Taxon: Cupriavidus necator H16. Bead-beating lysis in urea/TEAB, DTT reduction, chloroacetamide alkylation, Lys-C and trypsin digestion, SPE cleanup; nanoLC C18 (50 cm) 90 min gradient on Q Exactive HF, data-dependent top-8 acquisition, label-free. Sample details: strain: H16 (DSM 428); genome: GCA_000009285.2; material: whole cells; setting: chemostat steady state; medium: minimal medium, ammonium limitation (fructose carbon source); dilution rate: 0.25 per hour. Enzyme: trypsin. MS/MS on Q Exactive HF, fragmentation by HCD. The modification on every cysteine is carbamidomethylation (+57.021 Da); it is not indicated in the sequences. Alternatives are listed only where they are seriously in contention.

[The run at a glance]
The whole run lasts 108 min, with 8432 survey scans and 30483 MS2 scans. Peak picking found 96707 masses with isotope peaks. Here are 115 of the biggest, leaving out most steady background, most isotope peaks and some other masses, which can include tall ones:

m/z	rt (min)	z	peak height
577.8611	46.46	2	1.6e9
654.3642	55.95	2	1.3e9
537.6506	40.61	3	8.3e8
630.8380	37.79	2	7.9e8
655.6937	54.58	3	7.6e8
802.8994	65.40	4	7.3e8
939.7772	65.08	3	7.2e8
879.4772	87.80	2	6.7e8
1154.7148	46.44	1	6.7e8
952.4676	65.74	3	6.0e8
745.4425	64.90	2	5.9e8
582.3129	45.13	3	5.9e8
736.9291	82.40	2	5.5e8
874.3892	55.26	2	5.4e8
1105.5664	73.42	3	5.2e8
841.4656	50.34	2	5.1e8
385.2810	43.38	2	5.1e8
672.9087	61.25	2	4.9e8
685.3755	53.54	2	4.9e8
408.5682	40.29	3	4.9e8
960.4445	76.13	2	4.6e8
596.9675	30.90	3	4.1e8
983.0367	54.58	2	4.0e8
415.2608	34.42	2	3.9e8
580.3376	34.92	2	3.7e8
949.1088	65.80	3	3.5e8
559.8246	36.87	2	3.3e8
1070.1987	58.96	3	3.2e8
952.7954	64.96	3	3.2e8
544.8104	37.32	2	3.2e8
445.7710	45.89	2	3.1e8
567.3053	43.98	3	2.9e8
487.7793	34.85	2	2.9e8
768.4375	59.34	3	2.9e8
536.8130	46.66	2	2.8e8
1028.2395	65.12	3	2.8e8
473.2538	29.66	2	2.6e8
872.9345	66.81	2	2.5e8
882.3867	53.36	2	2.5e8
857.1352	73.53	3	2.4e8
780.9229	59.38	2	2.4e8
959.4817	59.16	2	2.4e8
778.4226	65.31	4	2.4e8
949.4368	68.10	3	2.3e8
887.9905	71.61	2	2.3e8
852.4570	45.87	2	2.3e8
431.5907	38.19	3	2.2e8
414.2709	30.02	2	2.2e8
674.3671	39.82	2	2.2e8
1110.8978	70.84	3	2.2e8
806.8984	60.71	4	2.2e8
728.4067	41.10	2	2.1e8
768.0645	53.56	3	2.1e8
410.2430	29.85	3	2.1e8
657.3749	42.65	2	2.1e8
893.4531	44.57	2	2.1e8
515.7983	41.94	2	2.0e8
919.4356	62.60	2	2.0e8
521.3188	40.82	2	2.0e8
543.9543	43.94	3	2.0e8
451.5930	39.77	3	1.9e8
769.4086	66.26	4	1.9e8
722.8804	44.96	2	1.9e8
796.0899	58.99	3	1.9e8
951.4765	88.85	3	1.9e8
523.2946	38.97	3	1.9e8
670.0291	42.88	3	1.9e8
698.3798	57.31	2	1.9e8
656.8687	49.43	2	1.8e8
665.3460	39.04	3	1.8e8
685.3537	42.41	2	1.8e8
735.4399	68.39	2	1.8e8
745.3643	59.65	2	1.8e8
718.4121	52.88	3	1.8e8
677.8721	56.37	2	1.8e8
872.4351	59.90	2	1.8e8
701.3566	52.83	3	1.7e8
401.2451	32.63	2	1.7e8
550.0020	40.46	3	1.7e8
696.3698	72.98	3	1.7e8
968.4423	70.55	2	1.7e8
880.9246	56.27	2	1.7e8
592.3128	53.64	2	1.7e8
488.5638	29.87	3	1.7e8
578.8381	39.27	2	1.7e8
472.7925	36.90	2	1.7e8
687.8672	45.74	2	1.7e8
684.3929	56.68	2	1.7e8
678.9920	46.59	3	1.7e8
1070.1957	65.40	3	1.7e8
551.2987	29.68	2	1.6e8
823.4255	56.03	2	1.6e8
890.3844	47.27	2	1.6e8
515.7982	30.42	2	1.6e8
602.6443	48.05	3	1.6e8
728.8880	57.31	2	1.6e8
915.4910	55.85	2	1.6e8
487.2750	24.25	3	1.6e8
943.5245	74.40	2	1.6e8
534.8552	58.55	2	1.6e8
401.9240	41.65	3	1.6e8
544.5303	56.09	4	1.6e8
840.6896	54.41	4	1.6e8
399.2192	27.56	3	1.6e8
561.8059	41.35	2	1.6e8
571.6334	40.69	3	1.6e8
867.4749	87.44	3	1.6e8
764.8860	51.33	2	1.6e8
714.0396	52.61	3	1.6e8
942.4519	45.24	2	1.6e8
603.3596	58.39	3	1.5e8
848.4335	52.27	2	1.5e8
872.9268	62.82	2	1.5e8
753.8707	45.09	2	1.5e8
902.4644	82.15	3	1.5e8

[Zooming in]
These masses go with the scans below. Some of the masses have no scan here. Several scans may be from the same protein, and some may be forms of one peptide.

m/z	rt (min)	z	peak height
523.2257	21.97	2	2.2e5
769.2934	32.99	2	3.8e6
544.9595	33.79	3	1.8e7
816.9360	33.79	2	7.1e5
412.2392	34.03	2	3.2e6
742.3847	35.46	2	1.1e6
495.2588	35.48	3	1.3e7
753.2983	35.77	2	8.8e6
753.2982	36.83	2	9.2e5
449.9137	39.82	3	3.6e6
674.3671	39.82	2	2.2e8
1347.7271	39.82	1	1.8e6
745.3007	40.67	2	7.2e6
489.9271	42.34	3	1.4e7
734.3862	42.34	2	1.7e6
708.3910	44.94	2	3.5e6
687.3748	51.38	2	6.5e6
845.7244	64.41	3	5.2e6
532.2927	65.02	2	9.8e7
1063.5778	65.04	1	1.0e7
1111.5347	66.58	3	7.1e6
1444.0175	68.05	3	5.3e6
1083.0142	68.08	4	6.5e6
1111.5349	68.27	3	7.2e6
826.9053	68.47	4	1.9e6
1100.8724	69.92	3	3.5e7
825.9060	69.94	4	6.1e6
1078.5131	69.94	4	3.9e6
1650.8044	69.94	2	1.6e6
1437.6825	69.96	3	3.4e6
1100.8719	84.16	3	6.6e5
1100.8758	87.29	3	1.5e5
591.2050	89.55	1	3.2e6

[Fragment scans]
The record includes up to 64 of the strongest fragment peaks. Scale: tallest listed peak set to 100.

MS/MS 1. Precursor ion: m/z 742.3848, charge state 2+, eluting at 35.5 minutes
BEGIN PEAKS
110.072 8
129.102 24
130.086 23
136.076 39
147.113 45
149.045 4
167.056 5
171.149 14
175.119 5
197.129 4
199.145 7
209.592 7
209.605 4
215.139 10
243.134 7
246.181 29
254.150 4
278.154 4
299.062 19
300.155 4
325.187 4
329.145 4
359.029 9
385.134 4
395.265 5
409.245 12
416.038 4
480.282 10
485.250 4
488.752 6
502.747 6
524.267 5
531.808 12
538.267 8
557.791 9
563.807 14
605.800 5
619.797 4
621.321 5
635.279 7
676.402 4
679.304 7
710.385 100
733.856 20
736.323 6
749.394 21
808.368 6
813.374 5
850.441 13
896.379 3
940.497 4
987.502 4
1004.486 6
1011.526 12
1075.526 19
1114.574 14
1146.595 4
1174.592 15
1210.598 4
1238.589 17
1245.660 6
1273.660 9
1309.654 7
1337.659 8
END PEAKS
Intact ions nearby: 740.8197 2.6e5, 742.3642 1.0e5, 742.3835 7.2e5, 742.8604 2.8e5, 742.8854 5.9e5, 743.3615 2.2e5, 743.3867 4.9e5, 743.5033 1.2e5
Ion assignments: y1-H2O = 129.102, y1-NH3 = 130.086, immonium Y = 136.076, y1 = 147.113, int. PV = 197.129, a2 = 215.139, b2 = 243.134, y2 = 246.181, y3 = 409.245, y4 = 480.282, b8²⁺ = 502.747, y9-CH4SO²⁺ = 531.808, b9²⁺ = 538.267, y9²⁺ = 563.807, b10²⁺ = 619.797, y10²⁺ = 621.321, y6 = 676.402, parent-CH4SO²⁺ = 710.385, b6 = 808.368, b8 = 1004.486, b9-CH4SO = 1011.526, b9 = 1075.526, b10-CH4SO = 1174.592, a10 = 1210.598, b10 = 1238.589, b11-CH4SO = 1273.660, a11 = 1309.654, b11 = 1337.659
Peptide call: LEDM(+15.99)RFPVAYVK (very strong, 99%)

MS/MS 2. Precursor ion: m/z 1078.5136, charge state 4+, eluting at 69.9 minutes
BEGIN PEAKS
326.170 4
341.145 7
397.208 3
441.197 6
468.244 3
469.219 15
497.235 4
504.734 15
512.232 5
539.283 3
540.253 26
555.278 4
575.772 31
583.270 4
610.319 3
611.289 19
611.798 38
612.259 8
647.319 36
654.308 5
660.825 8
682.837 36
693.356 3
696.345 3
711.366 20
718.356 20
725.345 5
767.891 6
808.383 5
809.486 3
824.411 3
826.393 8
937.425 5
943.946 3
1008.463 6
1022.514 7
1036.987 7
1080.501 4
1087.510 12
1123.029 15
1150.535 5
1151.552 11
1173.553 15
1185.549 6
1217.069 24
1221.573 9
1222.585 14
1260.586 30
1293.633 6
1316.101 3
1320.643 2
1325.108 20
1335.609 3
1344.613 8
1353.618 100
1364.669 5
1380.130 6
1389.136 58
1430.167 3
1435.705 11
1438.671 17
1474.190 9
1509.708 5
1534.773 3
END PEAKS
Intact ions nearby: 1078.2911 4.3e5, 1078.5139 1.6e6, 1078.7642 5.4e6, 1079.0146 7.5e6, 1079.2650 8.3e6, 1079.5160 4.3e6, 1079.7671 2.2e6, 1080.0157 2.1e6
Ion assignments: int. PVE = 326.170, int. PQD = 341.145, int. PVEA = 397.208, int. DPVE = 441.197, int. PVEAA = 468.244, y3 = 469.219, int. PQDGV = 497.235, int. PVEAAA = 539.283, b5 = 555.278, int. PQDGVD = 612.259, b7-H2O = 693.356, b7 = 711.366, y17³⁺ = 725.345, b8-H2O = 808.383, b8 = 826.393, y15²⁺ = 943.946, b10 = 1022.514, y16²⁺ = 1036.987, y17²⁺ = 1087.510, y18²⁺ = 1123.029, b11 = 1151.552, y19²⁺ = 1173.553, y9 = 1185.549, y20²⁺ = 1217.069, b12 = 1222.585, y21²⁺ = 1260.586, b13 = 1293.633, y22-H2O²⁺ = 1316.101, y22²⁺ = 1325.108, y23-H2O²⁺ = 1344.613, y23²⁺ = 1353.618, b14 = 1364.669, y24-H2O²⁺ = 1380.130, y24²⁺ = 1389.136, y25-NH3²⁺ = 1430.167, b15 = 1435.705, y25²⁺ = 1438.671, y26²⁺ = 1474.190, y27²⁺ = 1509.708, b16 = 1534.773
Peptide call: ITPQDGVDPVEAAAAVAGESSTATWTVVWTDRLTACDMYR (very strong, 99%)

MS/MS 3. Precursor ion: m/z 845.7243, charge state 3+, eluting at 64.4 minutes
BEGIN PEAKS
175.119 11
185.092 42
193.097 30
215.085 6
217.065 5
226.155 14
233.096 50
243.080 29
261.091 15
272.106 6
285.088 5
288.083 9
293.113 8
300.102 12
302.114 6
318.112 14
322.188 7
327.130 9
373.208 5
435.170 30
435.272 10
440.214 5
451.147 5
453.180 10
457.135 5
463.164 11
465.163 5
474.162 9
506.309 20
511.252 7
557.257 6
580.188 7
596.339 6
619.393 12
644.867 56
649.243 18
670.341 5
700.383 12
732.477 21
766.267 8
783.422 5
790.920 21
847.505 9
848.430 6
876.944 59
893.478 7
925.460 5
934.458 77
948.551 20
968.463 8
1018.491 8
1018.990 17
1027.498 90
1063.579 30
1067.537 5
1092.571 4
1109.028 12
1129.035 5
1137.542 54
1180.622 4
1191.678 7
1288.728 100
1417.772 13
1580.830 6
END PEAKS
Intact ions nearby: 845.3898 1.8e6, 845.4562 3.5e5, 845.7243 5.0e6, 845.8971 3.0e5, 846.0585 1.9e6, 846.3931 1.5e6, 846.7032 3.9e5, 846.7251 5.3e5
Ion assignments: y1 = 175.119, int. PK = 226.155, a2 = 233.096, b2-H2O = 243.080, b2 = 261.091, int. DGD = 288.083, int. YE = 293.113, b3-H2O = 300.102, int. WD = 302.114, b3 = 318.112, y2 = 322.188, y3 = 435.272, int. DGDY = 451.147, b4-H2O = 463.164, int. GDYE = 465.163, int. WDGD = 474.162, y4 = 506.309, int. PKDTD = 557.257, y10²⁺ = 596.339, y5 = 619.393, y11²⁺ = 644.867, b5-H2O = 649.243, int. PKDTDL = 670.341, y12-H2O²⁺ = 700.383, y6 = 732.477, y13²⁺ = 790.920, y7 = 847.505, y14²⁺ = 848.430, y15²⁺ = 876.944, y16-H2O²⁺ = 925.460, y16²⁺ = 934.458, y8 = 948.551, y17-H2O²⁺ = 1018.491, y17-NH3²⁺ = 1018.990, y17²⁺ = 1027.498, y9 = 1063.579, y18²⁺ = 1109.028, y19-NH3²⁺ = 1129.035, y19²⁺ = 1137.542, y10 = 1191.678, y11 = 1288.728, y12 = 1417.772, y13 = 1580.830
Peptide call: EMGYWDGDYEPKDTDLLALFR via the M+1 peak (very strong, 99%)

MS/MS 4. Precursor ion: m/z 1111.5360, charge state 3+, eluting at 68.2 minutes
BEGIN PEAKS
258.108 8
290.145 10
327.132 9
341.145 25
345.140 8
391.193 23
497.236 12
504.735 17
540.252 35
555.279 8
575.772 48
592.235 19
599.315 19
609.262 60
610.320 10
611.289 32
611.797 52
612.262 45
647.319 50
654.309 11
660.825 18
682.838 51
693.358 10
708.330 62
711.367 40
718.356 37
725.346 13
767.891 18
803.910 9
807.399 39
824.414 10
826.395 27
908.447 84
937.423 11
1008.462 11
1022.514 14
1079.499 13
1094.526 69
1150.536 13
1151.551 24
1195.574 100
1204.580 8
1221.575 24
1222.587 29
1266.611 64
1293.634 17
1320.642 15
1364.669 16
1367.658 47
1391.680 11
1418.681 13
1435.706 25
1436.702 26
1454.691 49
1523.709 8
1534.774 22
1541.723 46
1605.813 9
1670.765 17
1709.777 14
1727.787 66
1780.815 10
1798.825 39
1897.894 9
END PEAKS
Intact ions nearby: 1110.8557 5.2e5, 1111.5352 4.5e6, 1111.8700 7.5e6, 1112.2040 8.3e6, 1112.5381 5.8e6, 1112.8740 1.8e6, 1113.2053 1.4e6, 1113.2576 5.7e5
Relative to scan 2, the neutral mass is about 978.44 Da lighter. Recurring here: scan 2's b8, b10, b11, b12, b13, b14, b15 and b16.
Ion assignments: int. AGE = 258.108, y2 = 290.145, int. PQD = 341.145, int. AGES = 345.140, y3 = 391.193, int. PQDGV = 497.236, b5 = 555.279, y4-NH3 = 592.235, y4 = 609.262, int. PQDGVD = 612.262, b7-H2O = 693.358, y5 = 708.330, b7 = 711.367, y6 = 807.399, b8 = 826.395, y7 = 908.447, b10 = 1022.514, y8 = 1094.526, b11 = 1151.551, y9 = 1195.574, b12-H2O = 1204.580, b12 = 1222.587, y10 = 1266.611, b13 = 1293.634, b14 = 1364.669, y11 = 1367.658, b15-NH3 = 1418.681, b15 = 1435.706, b15 iso1 = 1436.702, y12 = 1454.691, y13-H2O = 1523.709, b16 = 1534.774, y13 = 1541.723, b17 = 1605.813, y14 = 1670.765, y15-H2O = 1709.777, y15 = 1727.787, y16-H2O = 1780.815, y16 = 1798.825, y17 = 1897.894
Peptide call: ITPQDGVDPVEAAAAVAGESSTATWTVVW(+31.99)TDR (strong, 90%)

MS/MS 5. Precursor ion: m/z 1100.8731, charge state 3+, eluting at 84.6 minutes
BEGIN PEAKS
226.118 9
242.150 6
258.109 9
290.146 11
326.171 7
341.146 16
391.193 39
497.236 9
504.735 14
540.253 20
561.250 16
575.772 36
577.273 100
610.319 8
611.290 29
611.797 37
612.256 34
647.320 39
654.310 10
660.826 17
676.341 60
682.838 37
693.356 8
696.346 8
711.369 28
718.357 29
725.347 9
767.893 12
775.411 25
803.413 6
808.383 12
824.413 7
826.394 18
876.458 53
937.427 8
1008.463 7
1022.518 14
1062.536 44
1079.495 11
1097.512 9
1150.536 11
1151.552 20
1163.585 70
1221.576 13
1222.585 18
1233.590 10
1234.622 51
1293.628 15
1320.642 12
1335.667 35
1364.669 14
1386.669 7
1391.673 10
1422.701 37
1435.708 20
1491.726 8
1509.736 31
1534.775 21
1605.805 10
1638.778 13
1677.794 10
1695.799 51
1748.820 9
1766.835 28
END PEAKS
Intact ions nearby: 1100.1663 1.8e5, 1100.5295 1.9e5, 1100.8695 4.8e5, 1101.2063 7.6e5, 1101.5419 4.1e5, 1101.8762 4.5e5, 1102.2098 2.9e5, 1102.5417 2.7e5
Against scan 4, the neutral mass is about 31.99 Da lighter. The peaks in common include scan 4's b12, b13, b14, b15, b16, b17, y2 and y3. Moved by the same mass: scan 4's y4 to 577.273, y5 to 676.341, y6 to 775.411, y7 to 876.458, y8 to 1062.536.
Ion assignments: int. PQ = 226.118, int. AAV = 242.150, int. AGE = 258.109, y2 = 290.146, int. PVE = 326.171, int. PQD = 341.146, y3 = 391.193, int. PQDGV = 497.236, y4 = 577.273, y5 = 676.341, b7-H2O = 693.356, b7 = 711.369, y6 = 775.411, b8-H2O = 808.383, b8 = 826.394, y7 = 876.458, b10 = 1022.518, y8 = 1062.536, b11 = 1151.552, y9 = 1163.585, b12 = 1222.585, y10 = 1234.622, b13 = 1293.628, y11 = 1335.667, b14 = 1364.669, y12 = 1422.701, b15 = 1435.708, y13-H2O = 1491.726, y13 = 1509.736, b16 = 1534.775, b17 = 1605.805, y14 = 1638.778, y15-H2O = 1677.794, y15 = 1695.799, y16-H2O = 1748.820, y16 = 1766.835
Peptide call: ITPQDGVDPVEAAAAVAGESSTATWTVVWTDR (very strong, 99%)

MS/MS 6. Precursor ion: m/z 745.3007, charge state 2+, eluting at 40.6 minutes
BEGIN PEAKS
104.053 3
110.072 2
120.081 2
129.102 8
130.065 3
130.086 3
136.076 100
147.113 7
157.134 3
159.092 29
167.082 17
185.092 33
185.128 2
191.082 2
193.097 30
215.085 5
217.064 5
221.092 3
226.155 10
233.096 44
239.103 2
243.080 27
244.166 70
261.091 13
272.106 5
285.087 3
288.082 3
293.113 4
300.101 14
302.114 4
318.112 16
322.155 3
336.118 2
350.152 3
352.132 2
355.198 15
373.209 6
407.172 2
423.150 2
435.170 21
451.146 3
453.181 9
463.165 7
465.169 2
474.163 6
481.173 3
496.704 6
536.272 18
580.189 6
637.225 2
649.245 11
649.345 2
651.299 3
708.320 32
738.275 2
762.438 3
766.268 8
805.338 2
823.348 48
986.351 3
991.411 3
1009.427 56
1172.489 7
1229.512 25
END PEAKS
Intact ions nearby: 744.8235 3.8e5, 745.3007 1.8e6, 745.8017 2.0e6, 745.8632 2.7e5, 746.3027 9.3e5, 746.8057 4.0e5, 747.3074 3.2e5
Ion assignments: immonium M = 104.053, y1-H2O = 129.102, y1-NH3 = 130.086, immonium Y = 136.076, y1 = 147.113, immonium W = 159.092, int. GY-CO = 193.097, int. GY = 221.092, y2-H2O = 226.155, a2 = 233.096, b2-H2O = 243.080, y2 = 244.166, b2 = 261.091, int. DGD = 288.082, int. YE = 293.113, b3-H2O = 300.101, int. WD = 302.114, b3 = 318.112, int. YW-CO = 322.155, int. GDY = 336.118, int. YW = 350.152, int. MGY = 352.132, y3-H2O = 355.198, y3 = 373.209, int. GYW = 407.172, int. DGDY = 451.146, a4 = 453.181, b4-H2O = 463.165, int. WDGD = 474.163, b4 = 481.173, y8-NH3²⁺ = 496.704, y4 = 536.272, b5-H2O = 649.245, y5 = 651.299, y6 = 708.320, y7-H2O = 805.338, y7 = 823.348, y8-H2O = 991.411, y8 = 1009.427, y9 = 1172.489, y10 = 1229.512
Peptide call: EMGYWDGDYEPK (very strong, 99%)

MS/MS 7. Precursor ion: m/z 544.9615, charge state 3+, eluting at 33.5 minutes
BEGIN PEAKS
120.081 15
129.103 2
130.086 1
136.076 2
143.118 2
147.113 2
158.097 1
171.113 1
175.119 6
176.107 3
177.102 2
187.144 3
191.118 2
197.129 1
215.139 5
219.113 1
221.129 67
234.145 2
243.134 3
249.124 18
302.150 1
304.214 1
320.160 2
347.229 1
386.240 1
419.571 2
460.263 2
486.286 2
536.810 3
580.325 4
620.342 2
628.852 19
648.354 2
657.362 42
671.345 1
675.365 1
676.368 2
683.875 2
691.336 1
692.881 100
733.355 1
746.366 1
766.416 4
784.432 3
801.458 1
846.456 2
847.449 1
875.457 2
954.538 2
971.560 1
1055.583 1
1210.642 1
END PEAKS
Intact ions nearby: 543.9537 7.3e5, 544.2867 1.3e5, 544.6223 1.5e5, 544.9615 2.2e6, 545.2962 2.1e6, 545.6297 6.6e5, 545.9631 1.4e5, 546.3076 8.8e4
Ion assignments: immonium F = 120.081, int. GI-CO = 143.118, int. GI = 171.113, y1 = 175.119, int. FA-CO = 191.118, int. FA = 219.113, a2 = 221.129, b2 = 249.124, b3-H2O = 302.150, b3 = 320.160, y3 = 460.263, y8²⁺ = 486.286, y9²⁺ = 536.810, y10²⁺ = 580.325, y11-NH3²⁺ = 620.342, y11²⁺ = 628.852, y12-H2O²⁺ = 648.354, y12²⁺ = 657.362, y5-NH3 = 671.345, y13-H2O²⁺ = 683.875, y13²⁺ = 692.881, y14²⁺ = 766.416, y6-NH3 = 784.432, y6 = 801.458, y8-NH3 = 954.538, y8 = 971.560, y9-NH3 = 1055.583
Peptide call: TFAGPSTGIIVERER (very strong, 99%)

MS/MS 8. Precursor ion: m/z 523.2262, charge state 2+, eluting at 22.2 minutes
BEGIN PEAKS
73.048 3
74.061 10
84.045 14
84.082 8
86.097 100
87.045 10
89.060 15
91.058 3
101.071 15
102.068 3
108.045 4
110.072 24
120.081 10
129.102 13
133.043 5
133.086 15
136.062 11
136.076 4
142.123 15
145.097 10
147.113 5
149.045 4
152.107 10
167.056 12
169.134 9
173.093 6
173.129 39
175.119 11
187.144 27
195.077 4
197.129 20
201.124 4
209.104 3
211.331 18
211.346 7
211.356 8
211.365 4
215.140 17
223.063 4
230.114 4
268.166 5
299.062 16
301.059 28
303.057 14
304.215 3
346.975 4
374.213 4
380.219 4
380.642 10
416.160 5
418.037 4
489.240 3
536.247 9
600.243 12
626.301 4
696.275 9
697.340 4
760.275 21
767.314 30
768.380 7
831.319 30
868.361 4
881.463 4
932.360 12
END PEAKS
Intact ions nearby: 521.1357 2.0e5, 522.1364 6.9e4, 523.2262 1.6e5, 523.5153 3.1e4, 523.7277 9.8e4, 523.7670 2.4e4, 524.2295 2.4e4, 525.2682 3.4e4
Ion assignments: immonium T = 74.061, immonium L/I = 86.097, immonium C(cam) = 133.043, immonium Y = 136.076, y1 = 175.119, a2 = 187.144, b2-H2O = 197.129, b2 = 215.140, b3-H2O = 268.166, y5²⁺ = 380.642, y6²⁺ = 416.160, y4-CH4SO = 536.247, y4 = 600.243, y5-CH4SO = 696.275, y5 = 760.275, y6-CH4SO = 767.314, y6 = 831.319, y7-CH4SO = 868.361, y7 = 932.360
Peptide call: LTACDM(+15.99)YR (very strong, 99%)

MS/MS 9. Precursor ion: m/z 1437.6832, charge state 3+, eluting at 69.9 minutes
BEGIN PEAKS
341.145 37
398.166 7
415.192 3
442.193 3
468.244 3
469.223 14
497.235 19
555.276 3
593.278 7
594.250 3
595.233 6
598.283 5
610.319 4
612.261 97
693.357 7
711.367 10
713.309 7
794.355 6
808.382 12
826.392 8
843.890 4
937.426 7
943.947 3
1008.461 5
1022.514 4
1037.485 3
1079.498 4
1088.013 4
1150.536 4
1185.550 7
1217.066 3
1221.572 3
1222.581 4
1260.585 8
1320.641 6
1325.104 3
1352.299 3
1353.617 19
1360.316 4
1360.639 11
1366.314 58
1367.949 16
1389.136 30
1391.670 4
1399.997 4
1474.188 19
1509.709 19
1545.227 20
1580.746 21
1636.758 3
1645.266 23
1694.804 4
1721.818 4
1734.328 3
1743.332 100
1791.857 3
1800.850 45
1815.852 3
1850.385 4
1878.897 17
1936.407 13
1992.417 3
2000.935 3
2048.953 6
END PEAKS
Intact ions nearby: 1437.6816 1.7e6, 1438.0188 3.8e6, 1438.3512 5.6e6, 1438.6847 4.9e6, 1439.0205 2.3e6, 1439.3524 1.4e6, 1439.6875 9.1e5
Same neutral mass as scan 2, at another charge and at about the same time. Shared peaks include that scan's y15²⁺, y20²⁺, y21²⁺, y22²⁺, y23²⁺, y24²⁺, y26²⁺ and y27²⁺.
Ion assignments: int. PQD = 341.145, int. PQDG = 398.166, int. TPQD = 442.193, int. PVEAA = 468.244, y3 = 469.223, int. PQDGV = 497.235, b5 = 555.276, y9²⁺ = 593.278, int. PQDGVD = 612.261, b7-H2O = 693.357, b7 = 711.367, y12²⁺ = 794.355, b8-H2O = 808.382, b8 = 826.392, y13²⁺ = 843.890, y15²⁺ = 943.947, b10 = 1022.514, y9 = 1185.550, y20²⁺ = 1217.066, y21²⁺ = 1260.585, y22²⁺ = 1325.104, y23²⁺ = 1353.617, y24²⁺ = 1389.136, y26²⁺ = 1474.188, y27²⁺ = 1509.709, y28²⁺ = 1545.227, y29²⁺ = 1580.746, y30-NH3²⁺ = 1636.758, y30²⁺ = 1645.266, y31²⁺ = 1694.804, y32-H2O²⁺ = 1734.328, y32²⁺ = 1743.332, y33²⁺ = 1800.850, y34²⁺ = 1850.385, b20 = 1878.897, y36²⁺ = 1936.407, y38²⁺ = 2048.953
Peptide call: ITPQDGVDPVEAAAAVAGESSTATWTVVWTDRLTACDMYR (very strong, 99%)

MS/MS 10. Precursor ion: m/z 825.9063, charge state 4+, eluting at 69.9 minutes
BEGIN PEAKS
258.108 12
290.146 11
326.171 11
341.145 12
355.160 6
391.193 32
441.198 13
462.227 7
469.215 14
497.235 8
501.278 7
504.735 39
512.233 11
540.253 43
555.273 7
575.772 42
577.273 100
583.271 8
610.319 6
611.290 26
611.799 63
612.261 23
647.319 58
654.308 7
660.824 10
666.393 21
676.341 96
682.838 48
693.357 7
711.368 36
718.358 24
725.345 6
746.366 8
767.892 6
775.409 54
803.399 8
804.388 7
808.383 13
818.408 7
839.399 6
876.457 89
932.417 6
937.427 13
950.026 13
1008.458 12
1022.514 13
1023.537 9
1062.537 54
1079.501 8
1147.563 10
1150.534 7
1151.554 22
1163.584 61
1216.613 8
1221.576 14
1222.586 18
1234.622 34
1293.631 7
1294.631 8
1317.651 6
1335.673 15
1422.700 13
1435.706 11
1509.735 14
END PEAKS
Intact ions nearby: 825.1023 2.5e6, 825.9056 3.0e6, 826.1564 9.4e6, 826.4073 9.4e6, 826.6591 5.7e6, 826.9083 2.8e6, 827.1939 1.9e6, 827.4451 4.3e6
The same neutral mass as scan 5, in a different charge state, but 15 min earlier. Recurring here: that scan's y6, y7, y8, y9, y10, y11, y12 and y13.
Ion assignments: int. AGE = 258.108, y2 = 290.146, int. PVE = 326.171, int. PQD = 341.145, y3 = 391.193, int. DPVE = 441.198, int. PQDGV = 497.235, b5 = 555.273, y4 = 577.273, int. PQDGVD = 612.261, y5 = 676.341, b7-H2O = 693.357, b7 = 711.368, y13-H2O²⁺ = 746.366, y6 = 775.409, b8-H2O = 808.383, y15-H2O²⁺ = 839.399, y7 = 876.457, b10 = 1022.514, y8 = 1062.537, b11 = 1151.554, y9 = 1163.584, y10-H2O = 1216.613, b12 = 1222.586, y10 = 1234.622, b13 = 1293.631, b13 iso1 = 1294.631, y11-H2O = 1317.651, y11 = 1335.673, y12 = 1422.700, b15 = 1435.706, y13 = 1509.735
Peptide call: ITPQDGVDPVEAAAAVAGESSTATWTVVWTDR (very strong, 99%)

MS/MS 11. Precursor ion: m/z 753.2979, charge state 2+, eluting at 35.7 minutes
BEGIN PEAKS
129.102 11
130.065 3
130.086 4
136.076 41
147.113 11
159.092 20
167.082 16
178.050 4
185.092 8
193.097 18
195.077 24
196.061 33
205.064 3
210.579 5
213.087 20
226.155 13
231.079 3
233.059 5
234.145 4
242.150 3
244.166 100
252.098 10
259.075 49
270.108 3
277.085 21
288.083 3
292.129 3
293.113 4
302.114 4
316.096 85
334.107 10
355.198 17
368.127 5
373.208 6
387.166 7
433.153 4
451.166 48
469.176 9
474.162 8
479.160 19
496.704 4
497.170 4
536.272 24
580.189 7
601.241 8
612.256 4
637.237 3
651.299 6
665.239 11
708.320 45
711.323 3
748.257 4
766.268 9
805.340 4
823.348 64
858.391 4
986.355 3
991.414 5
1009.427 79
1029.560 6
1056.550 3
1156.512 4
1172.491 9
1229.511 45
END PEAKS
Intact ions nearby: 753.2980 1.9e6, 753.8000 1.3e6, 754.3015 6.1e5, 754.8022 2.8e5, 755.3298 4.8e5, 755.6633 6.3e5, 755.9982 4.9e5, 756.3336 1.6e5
Against scan 6, this peptide measures about 15.99 Da heavier. Recurring here: scan 6's y3, y4, y5, y6, y7, y8, y9 and y10. Shifted by that mass: that scan's b2 to 277.085, b3 to 334.107, b4 to 497.170.
Ion assignments: y1-H2O = 129.102, y1-NH3 = 130.086, immonium Y = 136.076, y1 = 147.113, immonium W = 159.092, int. M(+15.99)G = 205.064, b2-CH4SO = 213.087, y2-H2O = 226.155, y2 = 244.166, b2-H2O = 259.075, b3-CH4SO = 270.108, b2 = 277.085, int. DGD = 288.083, int. YE = 293.113, int. WD = 302.114, b3-H2O = 316.096, b3 = 334.107, y3-H2O = 355.198, int. M(+15.99)GY = 368.127, y3 = 373.208, a4 = 469.176, int. WDGD = 474.162, b4-H2O = 479.160, y8-NH3²⁺ = 496.704, b4 = 497.170, y4 = 536.272, y5 = 651.299, b5-H2O = 665.239, y6 = 708.320, y7-H2O = 805.340, y7 = 823.348, y8-H2O = 991.414, y8 = 1009.427, y9 = 1172.491, y10 = 1229.511
Peptide call: EM(+15.99)GYWDGDYEPK (very strong, 99%)

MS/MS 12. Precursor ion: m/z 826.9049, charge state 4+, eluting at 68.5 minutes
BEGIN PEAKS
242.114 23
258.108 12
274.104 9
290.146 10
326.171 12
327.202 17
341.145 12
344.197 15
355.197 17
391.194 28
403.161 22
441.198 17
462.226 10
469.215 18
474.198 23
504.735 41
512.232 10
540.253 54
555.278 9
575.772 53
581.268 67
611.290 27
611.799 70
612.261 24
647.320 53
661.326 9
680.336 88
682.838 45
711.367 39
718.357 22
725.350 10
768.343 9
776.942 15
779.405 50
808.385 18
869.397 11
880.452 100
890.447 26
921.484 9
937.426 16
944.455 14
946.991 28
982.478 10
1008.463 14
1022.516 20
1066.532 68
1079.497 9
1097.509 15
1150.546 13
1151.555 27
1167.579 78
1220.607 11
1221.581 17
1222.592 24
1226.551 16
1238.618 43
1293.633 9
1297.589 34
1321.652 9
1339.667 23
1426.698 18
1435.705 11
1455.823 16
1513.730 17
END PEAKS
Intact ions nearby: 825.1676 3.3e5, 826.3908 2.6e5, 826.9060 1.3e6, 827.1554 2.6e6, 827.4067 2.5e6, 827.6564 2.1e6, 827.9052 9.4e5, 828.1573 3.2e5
Relative to scan 5, this peptide measures about 3.99 Da heavier. The peaks in common include scan 5's b7, b10, b11, b12, b13, b15, y2 and y3. Shifted by that mass: that scan's y4 to 581.268, y5 to 680.336, y6 to 779.405, y7 to 880.452, y8 to 1066.532.
Ion assignments: int. AGE = 258.108, int. GES = 274.104, y2 = 290.146, int. PVE = 326.171, int. PQD = 341.145, y3 = 391.194, int. DPVE = 441.198, b5 = 555.278, y4 = 581.268, int. PQDGVD = 612.261, y11-H2O²⁺ = 661.326, y5 = 680.336, b7 = 711.367, y6 = 779.405, b8-H2O = 808.385, y7 = 880.452, b10 = 1022.516, y8 = 1066.532, y9-NH3 = 1150.546, b11 = 1151.555, y9 = 1167.579, y10-H2O = 1220.607, y10-NH3 = 1221.581, b12 = 1222.592, y10 = 1238.618, b13 = 1293.633, y11-H2O = 1321.652, y11 = 1339.667, y12 = 1426.698, b15 = 1435.705, y13 = 1513.730
Peptide call: ITPQDGVDPVEAAAAVAGESSTATWTVVW(+3.99)TDR (strong, 90%)

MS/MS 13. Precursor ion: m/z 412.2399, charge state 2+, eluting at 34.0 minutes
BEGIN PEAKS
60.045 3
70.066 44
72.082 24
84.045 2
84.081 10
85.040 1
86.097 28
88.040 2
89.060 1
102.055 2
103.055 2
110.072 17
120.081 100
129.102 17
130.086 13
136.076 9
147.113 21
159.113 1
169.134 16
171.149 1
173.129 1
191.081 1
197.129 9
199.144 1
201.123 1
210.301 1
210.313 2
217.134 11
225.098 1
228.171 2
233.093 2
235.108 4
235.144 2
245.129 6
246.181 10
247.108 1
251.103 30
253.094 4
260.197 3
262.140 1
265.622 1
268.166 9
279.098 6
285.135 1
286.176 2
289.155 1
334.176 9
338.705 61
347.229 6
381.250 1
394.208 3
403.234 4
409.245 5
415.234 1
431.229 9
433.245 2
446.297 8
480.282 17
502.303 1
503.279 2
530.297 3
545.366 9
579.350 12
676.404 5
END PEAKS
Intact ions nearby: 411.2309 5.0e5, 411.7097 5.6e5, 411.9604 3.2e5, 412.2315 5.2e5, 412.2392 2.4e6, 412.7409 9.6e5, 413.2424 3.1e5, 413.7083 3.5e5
Against scan 1, this peptide measures about 660.29 Da lighter. The peaks in common include that scan's y1, y2, y3, y4 and y6. Moved by the same mass: that scan's b9 to 415.234 (b4 here).
Ion assignments: immonium P = 70.066, immonium V = 72.082, immonium K-NH3 = 84.081, immonium F = 120.081, y1-H2O = 129.102, y1-NH3 = 130.086, immonium Y = 136.076, y1 = 147.113, int. PV-CO = 169.134, int. PV = 197.129, a2 = 217.134, y2-H2O = 228.171, int. AY = 235.108, b2 = 245.129, y2 = 246.181, int. PVA = 268.166, int. VAY = 334.176, y6²⁺ = 338.705, parent-H2O²⁺ = 403.234, y3 = 409.245, b4 = 415.234, int. PVAY = 431.229, int. VAYV = 433.245, y4 = 480.282, int. PVAYV = 530.297, y5 = 579.350, y6 = 676.404
Peptide call: FPVAYVK (very strong, 99%)

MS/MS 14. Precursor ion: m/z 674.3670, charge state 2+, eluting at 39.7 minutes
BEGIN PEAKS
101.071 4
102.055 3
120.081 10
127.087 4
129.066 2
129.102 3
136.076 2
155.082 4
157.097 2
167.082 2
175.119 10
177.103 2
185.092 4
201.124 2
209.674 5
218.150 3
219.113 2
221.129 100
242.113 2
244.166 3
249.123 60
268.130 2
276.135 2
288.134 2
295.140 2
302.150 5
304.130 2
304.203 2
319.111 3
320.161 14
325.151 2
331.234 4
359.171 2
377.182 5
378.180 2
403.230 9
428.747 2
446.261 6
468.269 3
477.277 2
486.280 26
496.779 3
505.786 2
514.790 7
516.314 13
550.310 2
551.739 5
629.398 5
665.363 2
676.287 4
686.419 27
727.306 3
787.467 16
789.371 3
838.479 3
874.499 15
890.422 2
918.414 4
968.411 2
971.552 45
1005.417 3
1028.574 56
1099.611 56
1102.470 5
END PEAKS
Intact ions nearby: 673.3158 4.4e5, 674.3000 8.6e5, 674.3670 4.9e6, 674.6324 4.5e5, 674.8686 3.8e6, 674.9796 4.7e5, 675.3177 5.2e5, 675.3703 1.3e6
Relative to scan 7, the neutral mass is about 285.14 Da lighter. Recurring here: scan 7's b2, b3 and y1. Moved by the same mass, divided by the ion's charge: that scan's y6 to 516.314 (y4 here), y8 to 686.419 (y6 here), y11²⁺ to 486.280 (y9²⁺ here), y12²⁺ to 514.790 (y10²⁺ here), y13²⁺ to 550.310 (y11²⁺ here).
Ion assignments: int. AG-CO = 101.071, immonium E = 102.055, immonium F = 120.081, int. GP-CO = 127.087, int. AG = 129.066, int. GP = 155.082, int. PS-CO = 157.097, int. PS-H2O = 167.082, y1 = 175.119, int. PS = 185.092, int. FA = 219.113, a2 = 221.129, int. GPS = 242.113, b2 = 249.123, int. FAG = 276.135, b3-H2O = 302.150, b3 = 320.161, b4-H2O = 359.171, b4 = 377.182, y3 = 403.230, y8-H2O²⁺ = 428.747, y9-H2O²⁺ = 477.277, y9²⁺ = 486.280, y10-H2O²⁺ = 505.786, y10²⁺ = 514.790, y4 = 516.314, y11²⁺ = 550.310, y5 = 629.398, parent-H2O²⁺ = 665.363, y6 = 686.419, y7 = 787.467, y8 = 874.499, y9 = 971.552, y10 = 1028.574, y11 = 1099.611
Peptide call: TFAGPSTGIIVER (very strong, 99%)

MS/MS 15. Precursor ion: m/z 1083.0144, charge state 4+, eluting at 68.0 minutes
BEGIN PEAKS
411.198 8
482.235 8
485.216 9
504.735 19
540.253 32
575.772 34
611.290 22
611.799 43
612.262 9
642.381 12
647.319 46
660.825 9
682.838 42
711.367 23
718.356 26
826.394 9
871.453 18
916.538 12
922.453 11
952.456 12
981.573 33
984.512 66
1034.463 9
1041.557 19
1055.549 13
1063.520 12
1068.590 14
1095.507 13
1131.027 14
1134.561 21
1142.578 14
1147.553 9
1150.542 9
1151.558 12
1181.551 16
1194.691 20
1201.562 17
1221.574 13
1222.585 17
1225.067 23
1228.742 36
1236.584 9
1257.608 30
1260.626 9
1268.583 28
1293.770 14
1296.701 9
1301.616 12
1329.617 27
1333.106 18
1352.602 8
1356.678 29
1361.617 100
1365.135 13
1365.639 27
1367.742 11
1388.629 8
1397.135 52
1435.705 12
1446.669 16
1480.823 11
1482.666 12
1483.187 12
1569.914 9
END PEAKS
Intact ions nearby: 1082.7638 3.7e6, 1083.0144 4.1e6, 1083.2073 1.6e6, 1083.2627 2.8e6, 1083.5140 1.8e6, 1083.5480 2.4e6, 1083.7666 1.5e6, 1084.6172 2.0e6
Ion assignments: y3 = 485.216, int. PQDGVD = 612.262, b7 = 711.367, b8 = 826.394, y17²⁺ = 1095.507, y18²⁺ = 1131.027, b11 = 1151.558, y19²⁺ = 1181.551, b12 = 1222.585, y20²⁺ = 1225.067, y21-CH4SO²⁺ = 1236.584, y21²⁺ = 1268.583, y23-CH4SO²⁺ = 1329.617, y22²⁺ = 1333.106, y23-H2O²⁺ = 1352.602, y23²⁺ = 1361.617, y24-CH4SO²⁺ = 1365.135, y24-CH4SO²⁺ iso1 = 1365.639, y24-NH3²⁺ = 1388.629, y24²⁺ = 1397.135, b15 = 1435.705, y25²⁺ = 1446.669
Peptide call: ITPQDGVDPVEAAAAVAGESSTATWTVVWTDRLTACDM(+15.99)YR via the M+2 peak (strong, 90%)

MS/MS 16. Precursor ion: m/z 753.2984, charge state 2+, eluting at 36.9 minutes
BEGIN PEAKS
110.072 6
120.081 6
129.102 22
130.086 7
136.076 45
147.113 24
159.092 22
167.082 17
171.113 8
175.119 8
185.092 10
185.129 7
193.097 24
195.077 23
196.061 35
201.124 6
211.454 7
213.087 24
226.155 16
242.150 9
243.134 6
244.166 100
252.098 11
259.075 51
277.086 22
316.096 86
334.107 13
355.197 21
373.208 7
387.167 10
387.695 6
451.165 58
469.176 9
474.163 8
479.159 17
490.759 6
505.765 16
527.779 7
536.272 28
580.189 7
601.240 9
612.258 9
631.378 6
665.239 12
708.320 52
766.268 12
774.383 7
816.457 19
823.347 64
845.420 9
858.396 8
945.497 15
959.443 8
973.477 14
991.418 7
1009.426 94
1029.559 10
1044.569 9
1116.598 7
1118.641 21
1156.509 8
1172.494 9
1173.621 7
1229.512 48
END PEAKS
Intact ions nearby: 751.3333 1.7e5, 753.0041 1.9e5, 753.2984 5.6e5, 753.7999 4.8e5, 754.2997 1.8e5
Same precursor as scan 11. Shared peaks include scan 11's y2, y3, y4, y6, y7, y8, y9 and y10.
Ion assignments: y1-H2O = 129.102, y1-NH3 = 130.086, immonium Y = 136.076, y1 = 147.113, immonium W = 159.092, b2-CH4SO = 213.087, y2-H2O = 226.155, y2 = 244.166, b2-H2O = 259.075, b2 = 277.086, b3-H2O = 316.096, b3 = 334.107, y3-H2O = 355.197, y3 = 373.208, int. WDGD = 474.163, b4-H2O = 479.159, y4 = 536.272, b5-H2O = 665.239, y6 = 708.320, y7 = 823.347, y8-H2O = 991.418, y8 = 1009.426, y9 = 1172.494, y10 = 1229.512
Peptide call: EM(+15.99)GYWDGDYEPK (very strong, 99%)

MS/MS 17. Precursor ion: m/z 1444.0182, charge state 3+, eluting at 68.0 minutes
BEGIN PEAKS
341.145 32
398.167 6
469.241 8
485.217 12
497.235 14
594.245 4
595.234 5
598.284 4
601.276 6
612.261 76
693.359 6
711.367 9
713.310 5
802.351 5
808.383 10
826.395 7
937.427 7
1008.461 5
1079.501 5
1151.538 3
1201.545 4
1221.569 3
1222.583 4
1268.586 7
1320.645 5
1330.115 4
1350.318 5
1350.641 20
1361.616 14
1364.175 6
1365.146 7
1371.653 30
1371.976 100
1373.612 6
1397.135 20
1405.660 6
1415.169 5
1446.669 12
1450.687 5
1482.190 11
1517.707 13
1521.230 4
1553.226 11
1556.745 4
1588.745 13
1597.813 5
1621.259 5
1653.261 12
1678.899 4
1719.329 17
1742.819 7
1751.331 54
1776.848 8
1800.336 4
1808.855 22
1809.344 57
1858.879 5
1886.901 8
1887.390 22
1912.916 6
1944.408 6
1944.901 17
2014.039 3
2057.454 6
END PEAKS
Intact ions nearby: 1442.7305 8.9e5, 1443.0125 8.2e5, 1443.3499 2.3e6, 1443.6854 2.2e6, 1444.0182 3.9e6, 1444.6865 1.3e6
Ion assignments: int. PQD = 341.145, int. PQDG = 398.167, y3 = 485.217, int. PQDGV = 497.235, y9²⁺ = 601.276, int. PQDGVD = 612.261, b7-H2O = 693.359, b7 = 711.367, y12²⁺ = 802.351, b8-H2O = 808.383, b8 = 826.395, y9 = 1201.545, y21²⁺ = 1268.586, y23²⁺ = 1361.616, y24²⁺ = 1397.135, y25²⁺ = 1446.669, y26²⁺ = 1482.190, y27²⁺ = 1517.707, y28-CH4SO²⁺ = 1521.230, y28²⁺ = 1553.226, y29-CH4SO²⁺ = 1556.745, y29²⁺ = 1588.745, y30-CH4SO²⁺ = 1621.259, y30²⁺ = 1653.261, y32-CH4SO²⁺ = 1719.329, y32-NH3²⁺ = 1742.819, y32²⁺ = 1751.331, y33-CH4SO²⁺ = 1776.848, y33-NH3²⁺ = 1800.336, y33²⁺ = 1808.855, y33²⁺ iso1 = 1809.344, b37-H2O²⁺ = 1912.916, y36²⁺ = 1944.408, y36²⁺ iso1 = 1944.901
Peptide call: ITPQDGVDPVEAAAAVAGESSTATWTVVWTDRLTACDM(+15.99)YR via the M+3 peak (strong, 90%)

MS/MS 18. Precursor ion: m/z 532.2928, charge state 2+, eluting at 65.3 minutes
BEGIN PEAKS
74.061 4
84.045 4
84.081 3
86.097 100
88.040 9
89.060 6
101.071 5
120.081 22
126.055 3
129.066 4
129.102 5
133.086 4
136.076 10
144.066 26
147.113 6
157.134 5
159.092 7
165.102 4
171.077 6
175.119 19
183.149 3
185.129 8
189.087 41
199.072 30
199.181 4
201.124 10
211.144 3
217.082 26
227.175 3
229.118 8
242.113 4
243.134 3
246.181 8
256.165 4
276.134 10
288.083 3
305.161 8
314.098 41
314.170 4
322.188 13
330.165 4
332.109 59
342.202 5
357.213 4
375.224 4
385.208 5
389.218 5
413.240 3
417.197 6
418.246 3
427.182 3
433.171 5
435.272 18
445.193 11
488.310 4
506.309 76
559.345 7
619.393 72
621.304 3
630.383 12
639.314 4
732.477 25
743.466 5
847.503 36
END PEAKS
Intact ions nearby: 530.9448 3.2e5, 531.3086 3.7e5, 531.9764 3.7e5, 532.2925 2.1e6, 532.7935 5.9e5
Ion assignments: immonium T = 74.061, immonium L/I = 86.097, a1 = 88.040, immonium F = 120.081, int. LA-CO = 157.134, y1 = 175.119, int. LA = 185.129, a2 = 189.087, b2-H2O = 199.072, int. LL-CO = 199.181, int. DL-CO = 201.124, b2 = 217.082, int. LL = 227.175, int. DL = 229.118, y2-NH3 = 305.161, b3-H2O = 314.098, y2 = 322.188, int. TDL = 330.165, b3 = 332.109, int. DLL = 342.202, int. DLLA = 413.240, a4 = 417.197, y3-NH3 = 418.246, b4-H2O = 427.182, y3 = 435.272, b4 = 445.193, y4 = 506.309, y5 = 619.393, y6 = 732.477, y7 = 847.503
Peptide call: DTDLLALFR (very strong, 99%)

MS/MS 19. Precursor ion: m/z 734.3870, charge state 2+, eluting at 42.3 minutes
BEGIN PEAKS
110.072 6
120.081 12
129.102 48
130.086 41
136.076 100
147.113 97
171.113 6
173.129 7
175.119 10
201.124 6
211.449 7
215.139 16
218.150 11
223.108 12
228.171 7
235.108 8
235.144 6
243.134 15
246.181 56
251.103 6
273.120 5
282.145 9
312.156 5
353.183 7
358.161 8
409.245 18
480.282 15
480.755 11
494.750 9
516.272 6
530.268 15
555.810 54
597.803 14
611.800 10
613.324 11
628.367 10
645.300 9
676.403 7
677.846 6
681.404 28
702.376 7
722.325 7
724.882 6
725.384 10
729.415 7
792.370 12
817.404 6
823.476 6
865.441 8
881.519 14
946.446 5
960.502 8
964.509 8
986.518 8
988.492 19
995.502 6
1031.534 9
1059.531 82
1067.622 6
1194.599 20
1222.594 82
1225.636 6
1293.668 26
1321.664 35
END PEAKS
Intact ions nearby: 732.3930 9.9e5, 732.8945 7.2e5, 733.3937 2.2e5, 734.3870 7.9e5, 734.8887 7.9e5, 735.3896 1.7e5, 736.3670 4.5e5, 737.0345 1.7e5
Relative to scan 1, the neutral mass is about 16.00 Da lighter. The peaks in common include scan 1's b2, y1, y2, y3, y4 and y6. Moved by the same mass, divided by the ion's charge: that scan's b6 to 792.370, b8 to 988.492, b8²⁺ to 494.750, b9 to 1059.531, b9²⁺ to 530.268.
Ion assignments: immonium F = 120.081, y1-H2O = 129.102, y1-NH3 = 130.086, immonium Y = 136.076, y1 = 147.113, int. VA = 171.113, a2 = 215.139, y2-H2O = 228.171, int. AY = 235.108, b2 = 243.134, y2 = 246.181, b3 = 358.161, y3 = 409.245, y4 = 480.282, b8²⁺ = 494.750, b9²⁺ = 530.268, y9²⁺ = 555.810, b10²⁺ = 611.800, y10²⁺ = 613.324, b5 = 645.300, y6 = 676.403, y11²⁺ = 677.846, parent-H2O²⁺ = 725.384, b6 = 792.370, y7 = 823.476, a8 = 960.502, b8 = 988.492, a9 = 1031.534, b9 = 1059.531, a10 = 1194.599, b10 = 1222.594, y10 = 1225.636, a11 = 1293.668, b11 = 1321.664
Peptide call: LEDMRFPVAYVK (very strong, 99%)

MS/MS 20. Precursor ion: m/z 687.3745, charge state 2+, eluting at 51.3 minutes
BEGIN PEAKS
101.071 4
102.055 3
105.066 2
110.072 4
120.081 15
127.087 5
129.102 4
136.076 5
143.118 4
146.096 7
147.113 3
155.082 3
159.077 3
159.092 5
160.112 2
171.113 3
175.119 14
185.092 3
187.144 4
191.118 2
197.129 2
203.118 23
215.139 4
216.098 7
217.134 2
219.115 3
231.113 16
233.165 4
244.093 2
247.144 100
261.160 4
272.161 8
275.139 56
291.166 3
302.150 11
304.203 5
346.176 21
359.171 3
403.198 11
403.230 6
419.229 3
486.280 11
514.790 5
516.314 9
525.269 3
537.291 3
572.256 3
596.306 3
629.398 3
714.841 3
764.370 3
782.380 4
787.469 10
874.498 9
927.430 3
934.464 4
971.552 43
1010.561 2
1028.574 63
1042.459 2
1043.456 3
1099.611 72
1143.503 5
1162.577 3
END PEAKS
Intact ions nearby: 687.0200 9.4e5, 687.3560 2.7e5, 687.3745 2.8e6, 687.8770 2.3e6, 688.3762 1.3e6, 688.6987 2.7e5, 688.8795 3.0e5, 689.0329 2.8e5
Relative to scan 14, the neutral mass is about 26.02 Da heavier. Shared peaks include scan 14's y5, y7, y8, y9, y9²⁺, y10, y10²⁺ and y11. Moved by the same mass: scan 14's b2 to 275.139, b3 to 346.176, b4 to 403.198.
Ion assignments: immonium E = 102.055, immonium F = 120.081, int. GP-CO = 127.087, int. GI-CO = 143.118, int. GP = 155.082, int. TG = 159.077, int. GI = 171.113, y1 = 175.119, int. PS = 185.092, int. FA-CO = 191.118, int. FA = 219.115, a2 = 247.144, int. TGI = 272.161, b2 = 275.139, b3 = 346.176, b4 = 403.198, y3 = 403.230, y9²⁺ = 486.280, y10²⁺ = 514.790, y4 = 516.314, y5 = 629.398, y7 = 787.469, y8 = 874.498, y9 = 971.552, y10-H2O = 1010.561, y10 = 1028.574, y11 = 1099.611
Peptide call: (+26.02)-TFAGPSTGIIVER (moderate, 65%)

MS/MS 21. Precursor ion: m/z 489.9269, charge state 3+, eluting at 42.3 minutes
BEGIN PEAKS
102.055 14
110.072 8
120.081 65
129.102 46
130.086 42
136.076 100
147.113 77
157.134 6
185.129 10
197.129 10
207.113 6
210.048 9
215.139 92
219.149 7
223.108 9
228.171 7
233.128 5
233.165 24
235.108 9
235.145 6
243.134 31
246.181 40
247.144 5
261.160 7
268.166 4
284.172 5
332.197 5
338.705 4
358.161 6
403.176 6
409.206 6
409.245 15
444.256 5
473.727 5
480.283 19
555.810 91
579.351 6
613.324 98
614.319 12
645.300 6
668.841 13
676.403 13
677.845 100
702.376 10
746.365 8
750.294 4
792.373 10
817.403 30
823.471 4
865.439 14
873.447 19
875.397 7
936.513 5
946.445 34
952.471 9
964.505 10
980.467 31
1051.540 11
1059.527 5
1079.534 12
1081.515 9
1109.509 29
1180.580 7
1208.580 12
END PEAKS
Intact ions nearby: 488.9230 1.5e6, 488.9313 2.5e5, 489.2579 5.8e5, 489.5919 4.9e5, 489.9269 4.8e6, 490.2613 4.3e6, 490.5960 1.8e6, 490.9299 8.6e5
The same neutral mass as scan 19, in a different charge state and at about the same time. Recurring here: that scan's y2, y3, y4, y6, y7, y9²⁺, y10²⁺ and y11²⁺.
Ion assignments: immonium E = 102.055, immonium F = 120.081, y1-H2O = 129.102, y1-NH3 = 130.086, immonium Y = 136.076, y1 = 147.113, int. PV = 197.129, int. AY-CO = 207.113, a2 = 215.139, y2-H2O = 228.171, int. AY = 235.108, b2 = 243.134, y2 = 246.181, int. PVA = 268.166, y6²⁺ = 338.705, b3 = 358.161, int. DMR = 403.176, y3 = 409.245, y4 = 480.283, y9²⁺ = 555.810, y5 = 579.351, y10²⁺ = 613.324, b5 = 645.300, y11-H2O²⁺ = 668.841, y6 = 676.403, y11²⁺ = 677.845, b6 = 792.373, y7 = 823.471, b9 = 1059.527
Peptide call: LEDMRFPVAYVK (very strong, 99%)

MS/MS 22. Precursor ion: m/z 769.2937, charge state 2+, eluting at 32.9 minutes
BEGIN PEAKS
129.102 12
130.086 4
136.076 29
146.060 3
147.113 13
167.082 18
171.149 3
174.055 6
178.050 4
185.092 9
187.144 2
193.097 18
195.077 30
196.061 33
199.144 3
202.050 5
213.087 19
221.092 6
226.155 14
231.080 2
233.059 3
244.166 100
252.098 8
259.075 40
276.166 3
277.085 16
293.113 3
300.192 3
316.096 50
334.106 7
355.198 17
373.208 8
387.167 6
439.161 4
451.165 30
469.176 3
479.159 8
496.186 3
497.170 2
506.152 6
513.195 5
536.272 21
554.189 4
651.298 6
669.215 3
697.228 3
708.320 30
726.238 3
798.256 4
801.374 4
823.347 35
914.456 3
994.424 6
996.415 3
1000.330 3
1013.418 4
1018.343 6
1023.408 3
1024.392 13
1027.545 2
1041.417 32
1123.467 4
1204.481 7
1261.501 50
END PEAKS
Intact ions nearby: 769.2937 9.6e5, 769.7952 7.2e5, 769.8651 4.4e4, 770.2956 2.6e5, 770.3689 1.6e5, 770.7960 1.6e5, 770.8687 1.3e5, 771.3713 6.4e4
Compared with scan 16, the neutral mass is about 31.99 Da heavier. Shared peaks include scan 16's b2, b3, y1, y2, y3, y4, y6 and y7. Shifted by that mass: scan 16's y8 to 1041.417, y9 to 1204.481, y10 to 1261.501.
Ion assignments: y1-H2O = 129.102, y1-NH3 = 130.086, immonium Y = 136.076, y1 = 147.113, int. GY-CO = 193.097, b2-CH4SO = 213.087, int. GY = 221.092, y2-H2O = 226.155, y2 = 244.166, b2-H2O = 259.075, b2 = 277.085, int. YE = 293.113, b3-H2O = 316.096, b3 = 334.106, y3-H2O = 355.198, y3 = 373.208, int. GYW(+31.99) = 439.161, a4 = 469.176, b4-H2O = 479.159, b4 = 497.170, int. W(+31.99)DGD = 506.152, y4 = 536.272, int. GYW(+31.99)D = 554.189, y5 = 651.298, b5-H2O = 697.228, y6 = 708.320, y7 = 823.347, y8-H2O = 1023.408, y8-NH3 = 1024.392, y8 = 1041.417, y9 = 1204.481, y10 = 1261.501
Peptide call: EM(+15.99)GYW(+31.99)DGDYEPK (strong, 90%)

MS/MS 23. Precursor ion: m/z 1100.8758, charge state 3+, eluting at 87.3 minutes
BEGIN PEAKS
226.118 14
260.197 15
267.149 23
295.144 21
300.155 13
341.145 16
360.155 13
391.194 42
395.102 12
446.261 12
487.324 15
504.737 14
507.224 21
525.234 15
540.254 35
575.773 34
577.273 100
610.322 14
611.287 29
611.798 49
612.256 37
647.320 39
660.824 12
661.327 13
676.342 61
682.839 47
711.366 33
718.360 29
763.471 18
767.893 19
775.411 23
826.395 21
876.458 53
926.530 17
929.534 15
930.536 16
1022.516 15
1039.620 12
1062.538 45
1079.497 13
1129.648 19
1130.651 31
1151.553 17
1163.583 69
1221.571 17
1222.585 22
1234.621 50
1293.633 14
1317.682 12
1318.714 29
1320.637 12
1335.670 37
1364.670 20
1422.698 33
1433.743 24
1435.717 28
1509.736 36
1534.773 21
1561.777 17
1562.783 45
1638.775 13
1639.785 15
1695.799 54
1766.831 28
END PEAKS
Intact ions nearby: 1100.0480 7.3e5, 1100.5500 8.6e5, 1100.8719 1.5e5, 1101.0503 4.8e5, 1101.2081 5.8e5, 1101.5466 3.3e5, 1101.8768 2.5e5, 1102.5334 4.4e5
Same precursor as scan 5, but 3 min later. The peaks in common include scan 5's y9, y10, y11, y12, y13, y14, y15 and y16.
Ion assignments: int. PQ = 226.118, int. VEA = 300.155, int. PQD = 341.145, y3 = 391.194, y4 = 577.273, y5 = 676.342, b7 = 711.366, y6 = 775.411, b8 = 826.395, y7 = 876.458, b10 = 1022.516, y8 = 1062.538, b11 = 1151.553, y9 = 1163.583, b12 = 1222.585, y10 = 1234.621, b13 = 1293.633, y11 = 1335.670, b14 = 1364.670, y12 = 1422.698, b15 = 1435.717, y13 = 1509.736, b16 = 1534.773, y14 = 1638.775, y14 iso1 = 1639.785, y15 = 1695.799, y16 = 1766.831
Peptide call: ITPQDGVDPVEAAAAVAGESSTATWTVVWTDR (very strong, 99%)

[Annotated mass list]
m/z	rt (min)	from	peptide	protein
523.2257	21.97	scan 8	LTACDM(+15.99)YR	cbbL1 (or a close relative)
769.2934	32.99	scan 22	EM(+15.99)GYW(+31.99)DGDYEPK	cbbL1 (or a close relative)
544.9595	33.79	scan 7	TFAGPSTGIIVERER	cbbL1 (or a close relative)
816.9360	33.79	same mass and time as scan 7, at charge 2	TFAGPSTGIIVERER	cbbL1 (or a close relative)
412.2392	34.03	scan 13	FPVAYVK	cbbL1 (or a close relative)
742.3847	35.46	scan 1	LEDM(+15.99)RFPVAYVK	cbbL1 (or a close relative)
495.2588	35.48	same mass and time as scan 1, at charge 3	LEDM(+15.99)RFPVAYVK	cbbL1 (or a close relative)
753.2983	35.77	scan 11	EM(+15.99)GYWDGDYEPK	cbbL1 (or a close relative)
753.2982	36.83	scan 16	EM(+15.99)GYWDGDYEPK	cbbL1 (or a close relative)
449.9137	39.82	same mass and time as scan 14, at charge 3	TFAGPSTGIIVER	cbbL1 (or a close relative)
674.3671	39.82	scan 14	TFAGPSTGIIVER	cbbL1 (or a close relative)
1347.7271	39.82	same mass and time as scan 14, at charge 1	TFAGPSTGIIVER	cbbL1 (or a close relative)
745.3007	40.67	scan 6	EMGYWDGDYEPK	cbbL1 (or a close relative)
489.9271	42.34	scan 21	LEDMRFPVAYVK	cbbL1 (or a close relative)
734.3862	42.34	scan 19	LEDMRFPVAYVK	cbbL1 (or a close relative)
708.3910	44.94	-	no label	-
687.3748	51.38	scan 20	(+26.02)-TFAGPSTGIIVER (uncertain)	cbbL1 (or a close relative), if the peptide is right
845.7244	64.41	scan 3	EMGYWDGDYEPKDTDLLALFR via the M+1 peak	cbbL1 (or a close relative)
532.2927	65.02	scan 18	DTDLLALFR	cbbL1 (or a close relative)
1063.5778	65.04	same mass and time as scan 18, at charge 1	DTDLLALFR	cbbL1 (or a close relative)
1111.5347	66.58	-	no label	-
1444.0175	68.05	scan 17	ITPQDGVDPVEAAAAVAGESSTATWTVVWTDRLTACDM(+15.99)YR via the M+3 peak	cbbL1 (or a close relative)
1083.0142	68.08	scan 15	ITPQDGVDPVEAAAAVAGESSTATWTVVWTDRLTACDM(+15.99)YR via the M+2 peak	cbbL1 (or a close relative)
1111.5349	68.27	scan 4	ITPQDGVDPVEAAAAVAGESSTATWTVVW(+31.99)TDR	cbbL1 (or a close relative)
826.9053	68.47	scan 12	ITPQDGVDPVEAAAAVAGESSTATWTVVW(+3.99)TDR	cbbL1 (or a close relative)
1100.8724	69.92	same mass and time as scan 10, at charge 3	ITPQDGVDPVEAAAAVAGESSTATWTVVWTDR	cbbL1 (or a close relative)
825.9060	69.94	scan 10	ITPQDGVDPVEAAAAVAGESSTATWTVVWTDR	cbbL1 (or a close relative)
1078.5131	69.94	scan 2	ITPQDGVDPVEAAAAVAGESSTATWTVVWTDRLTACDMYR	cbbL1 (or a close relative)
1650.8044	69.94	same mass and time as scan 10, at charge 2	ITPQDGVDPVEAAAAVAGESSTATWTVVWTDR	cbbL1 (or a close relative)
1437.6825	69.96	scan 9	ITPQDGVDPVEAAAAVAGESSTATWTVVWTDRLTACDMYR	cbbL1 (or a close relative)
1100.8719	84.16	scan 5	ITPQDGVDPVEAAAAVAGESSTATWTVVWTDR	cbbL1 (or a close relative)
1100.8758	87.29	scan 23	ITPQDGVDPVEAAAAVAGESSTATWTVVWTDR	cbbL1 (or a close relative)
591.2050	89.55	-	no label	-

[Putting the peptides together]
- Scans 1, 2, 3, 4, 5, 6, 7, 8, 9, 10, 11, 12, 13, 14, 15, 16, 17, 18, 19, 21, 22 and 23: 10 peptides of Ribulose bisphosphate carboxylase large chain, chromosomal (cbbL1, Q0K1E0). These scans cover residues 24-84 and 138-164 of its 486 residues. Each could also come from a close relative. Scan 20 may belong here too.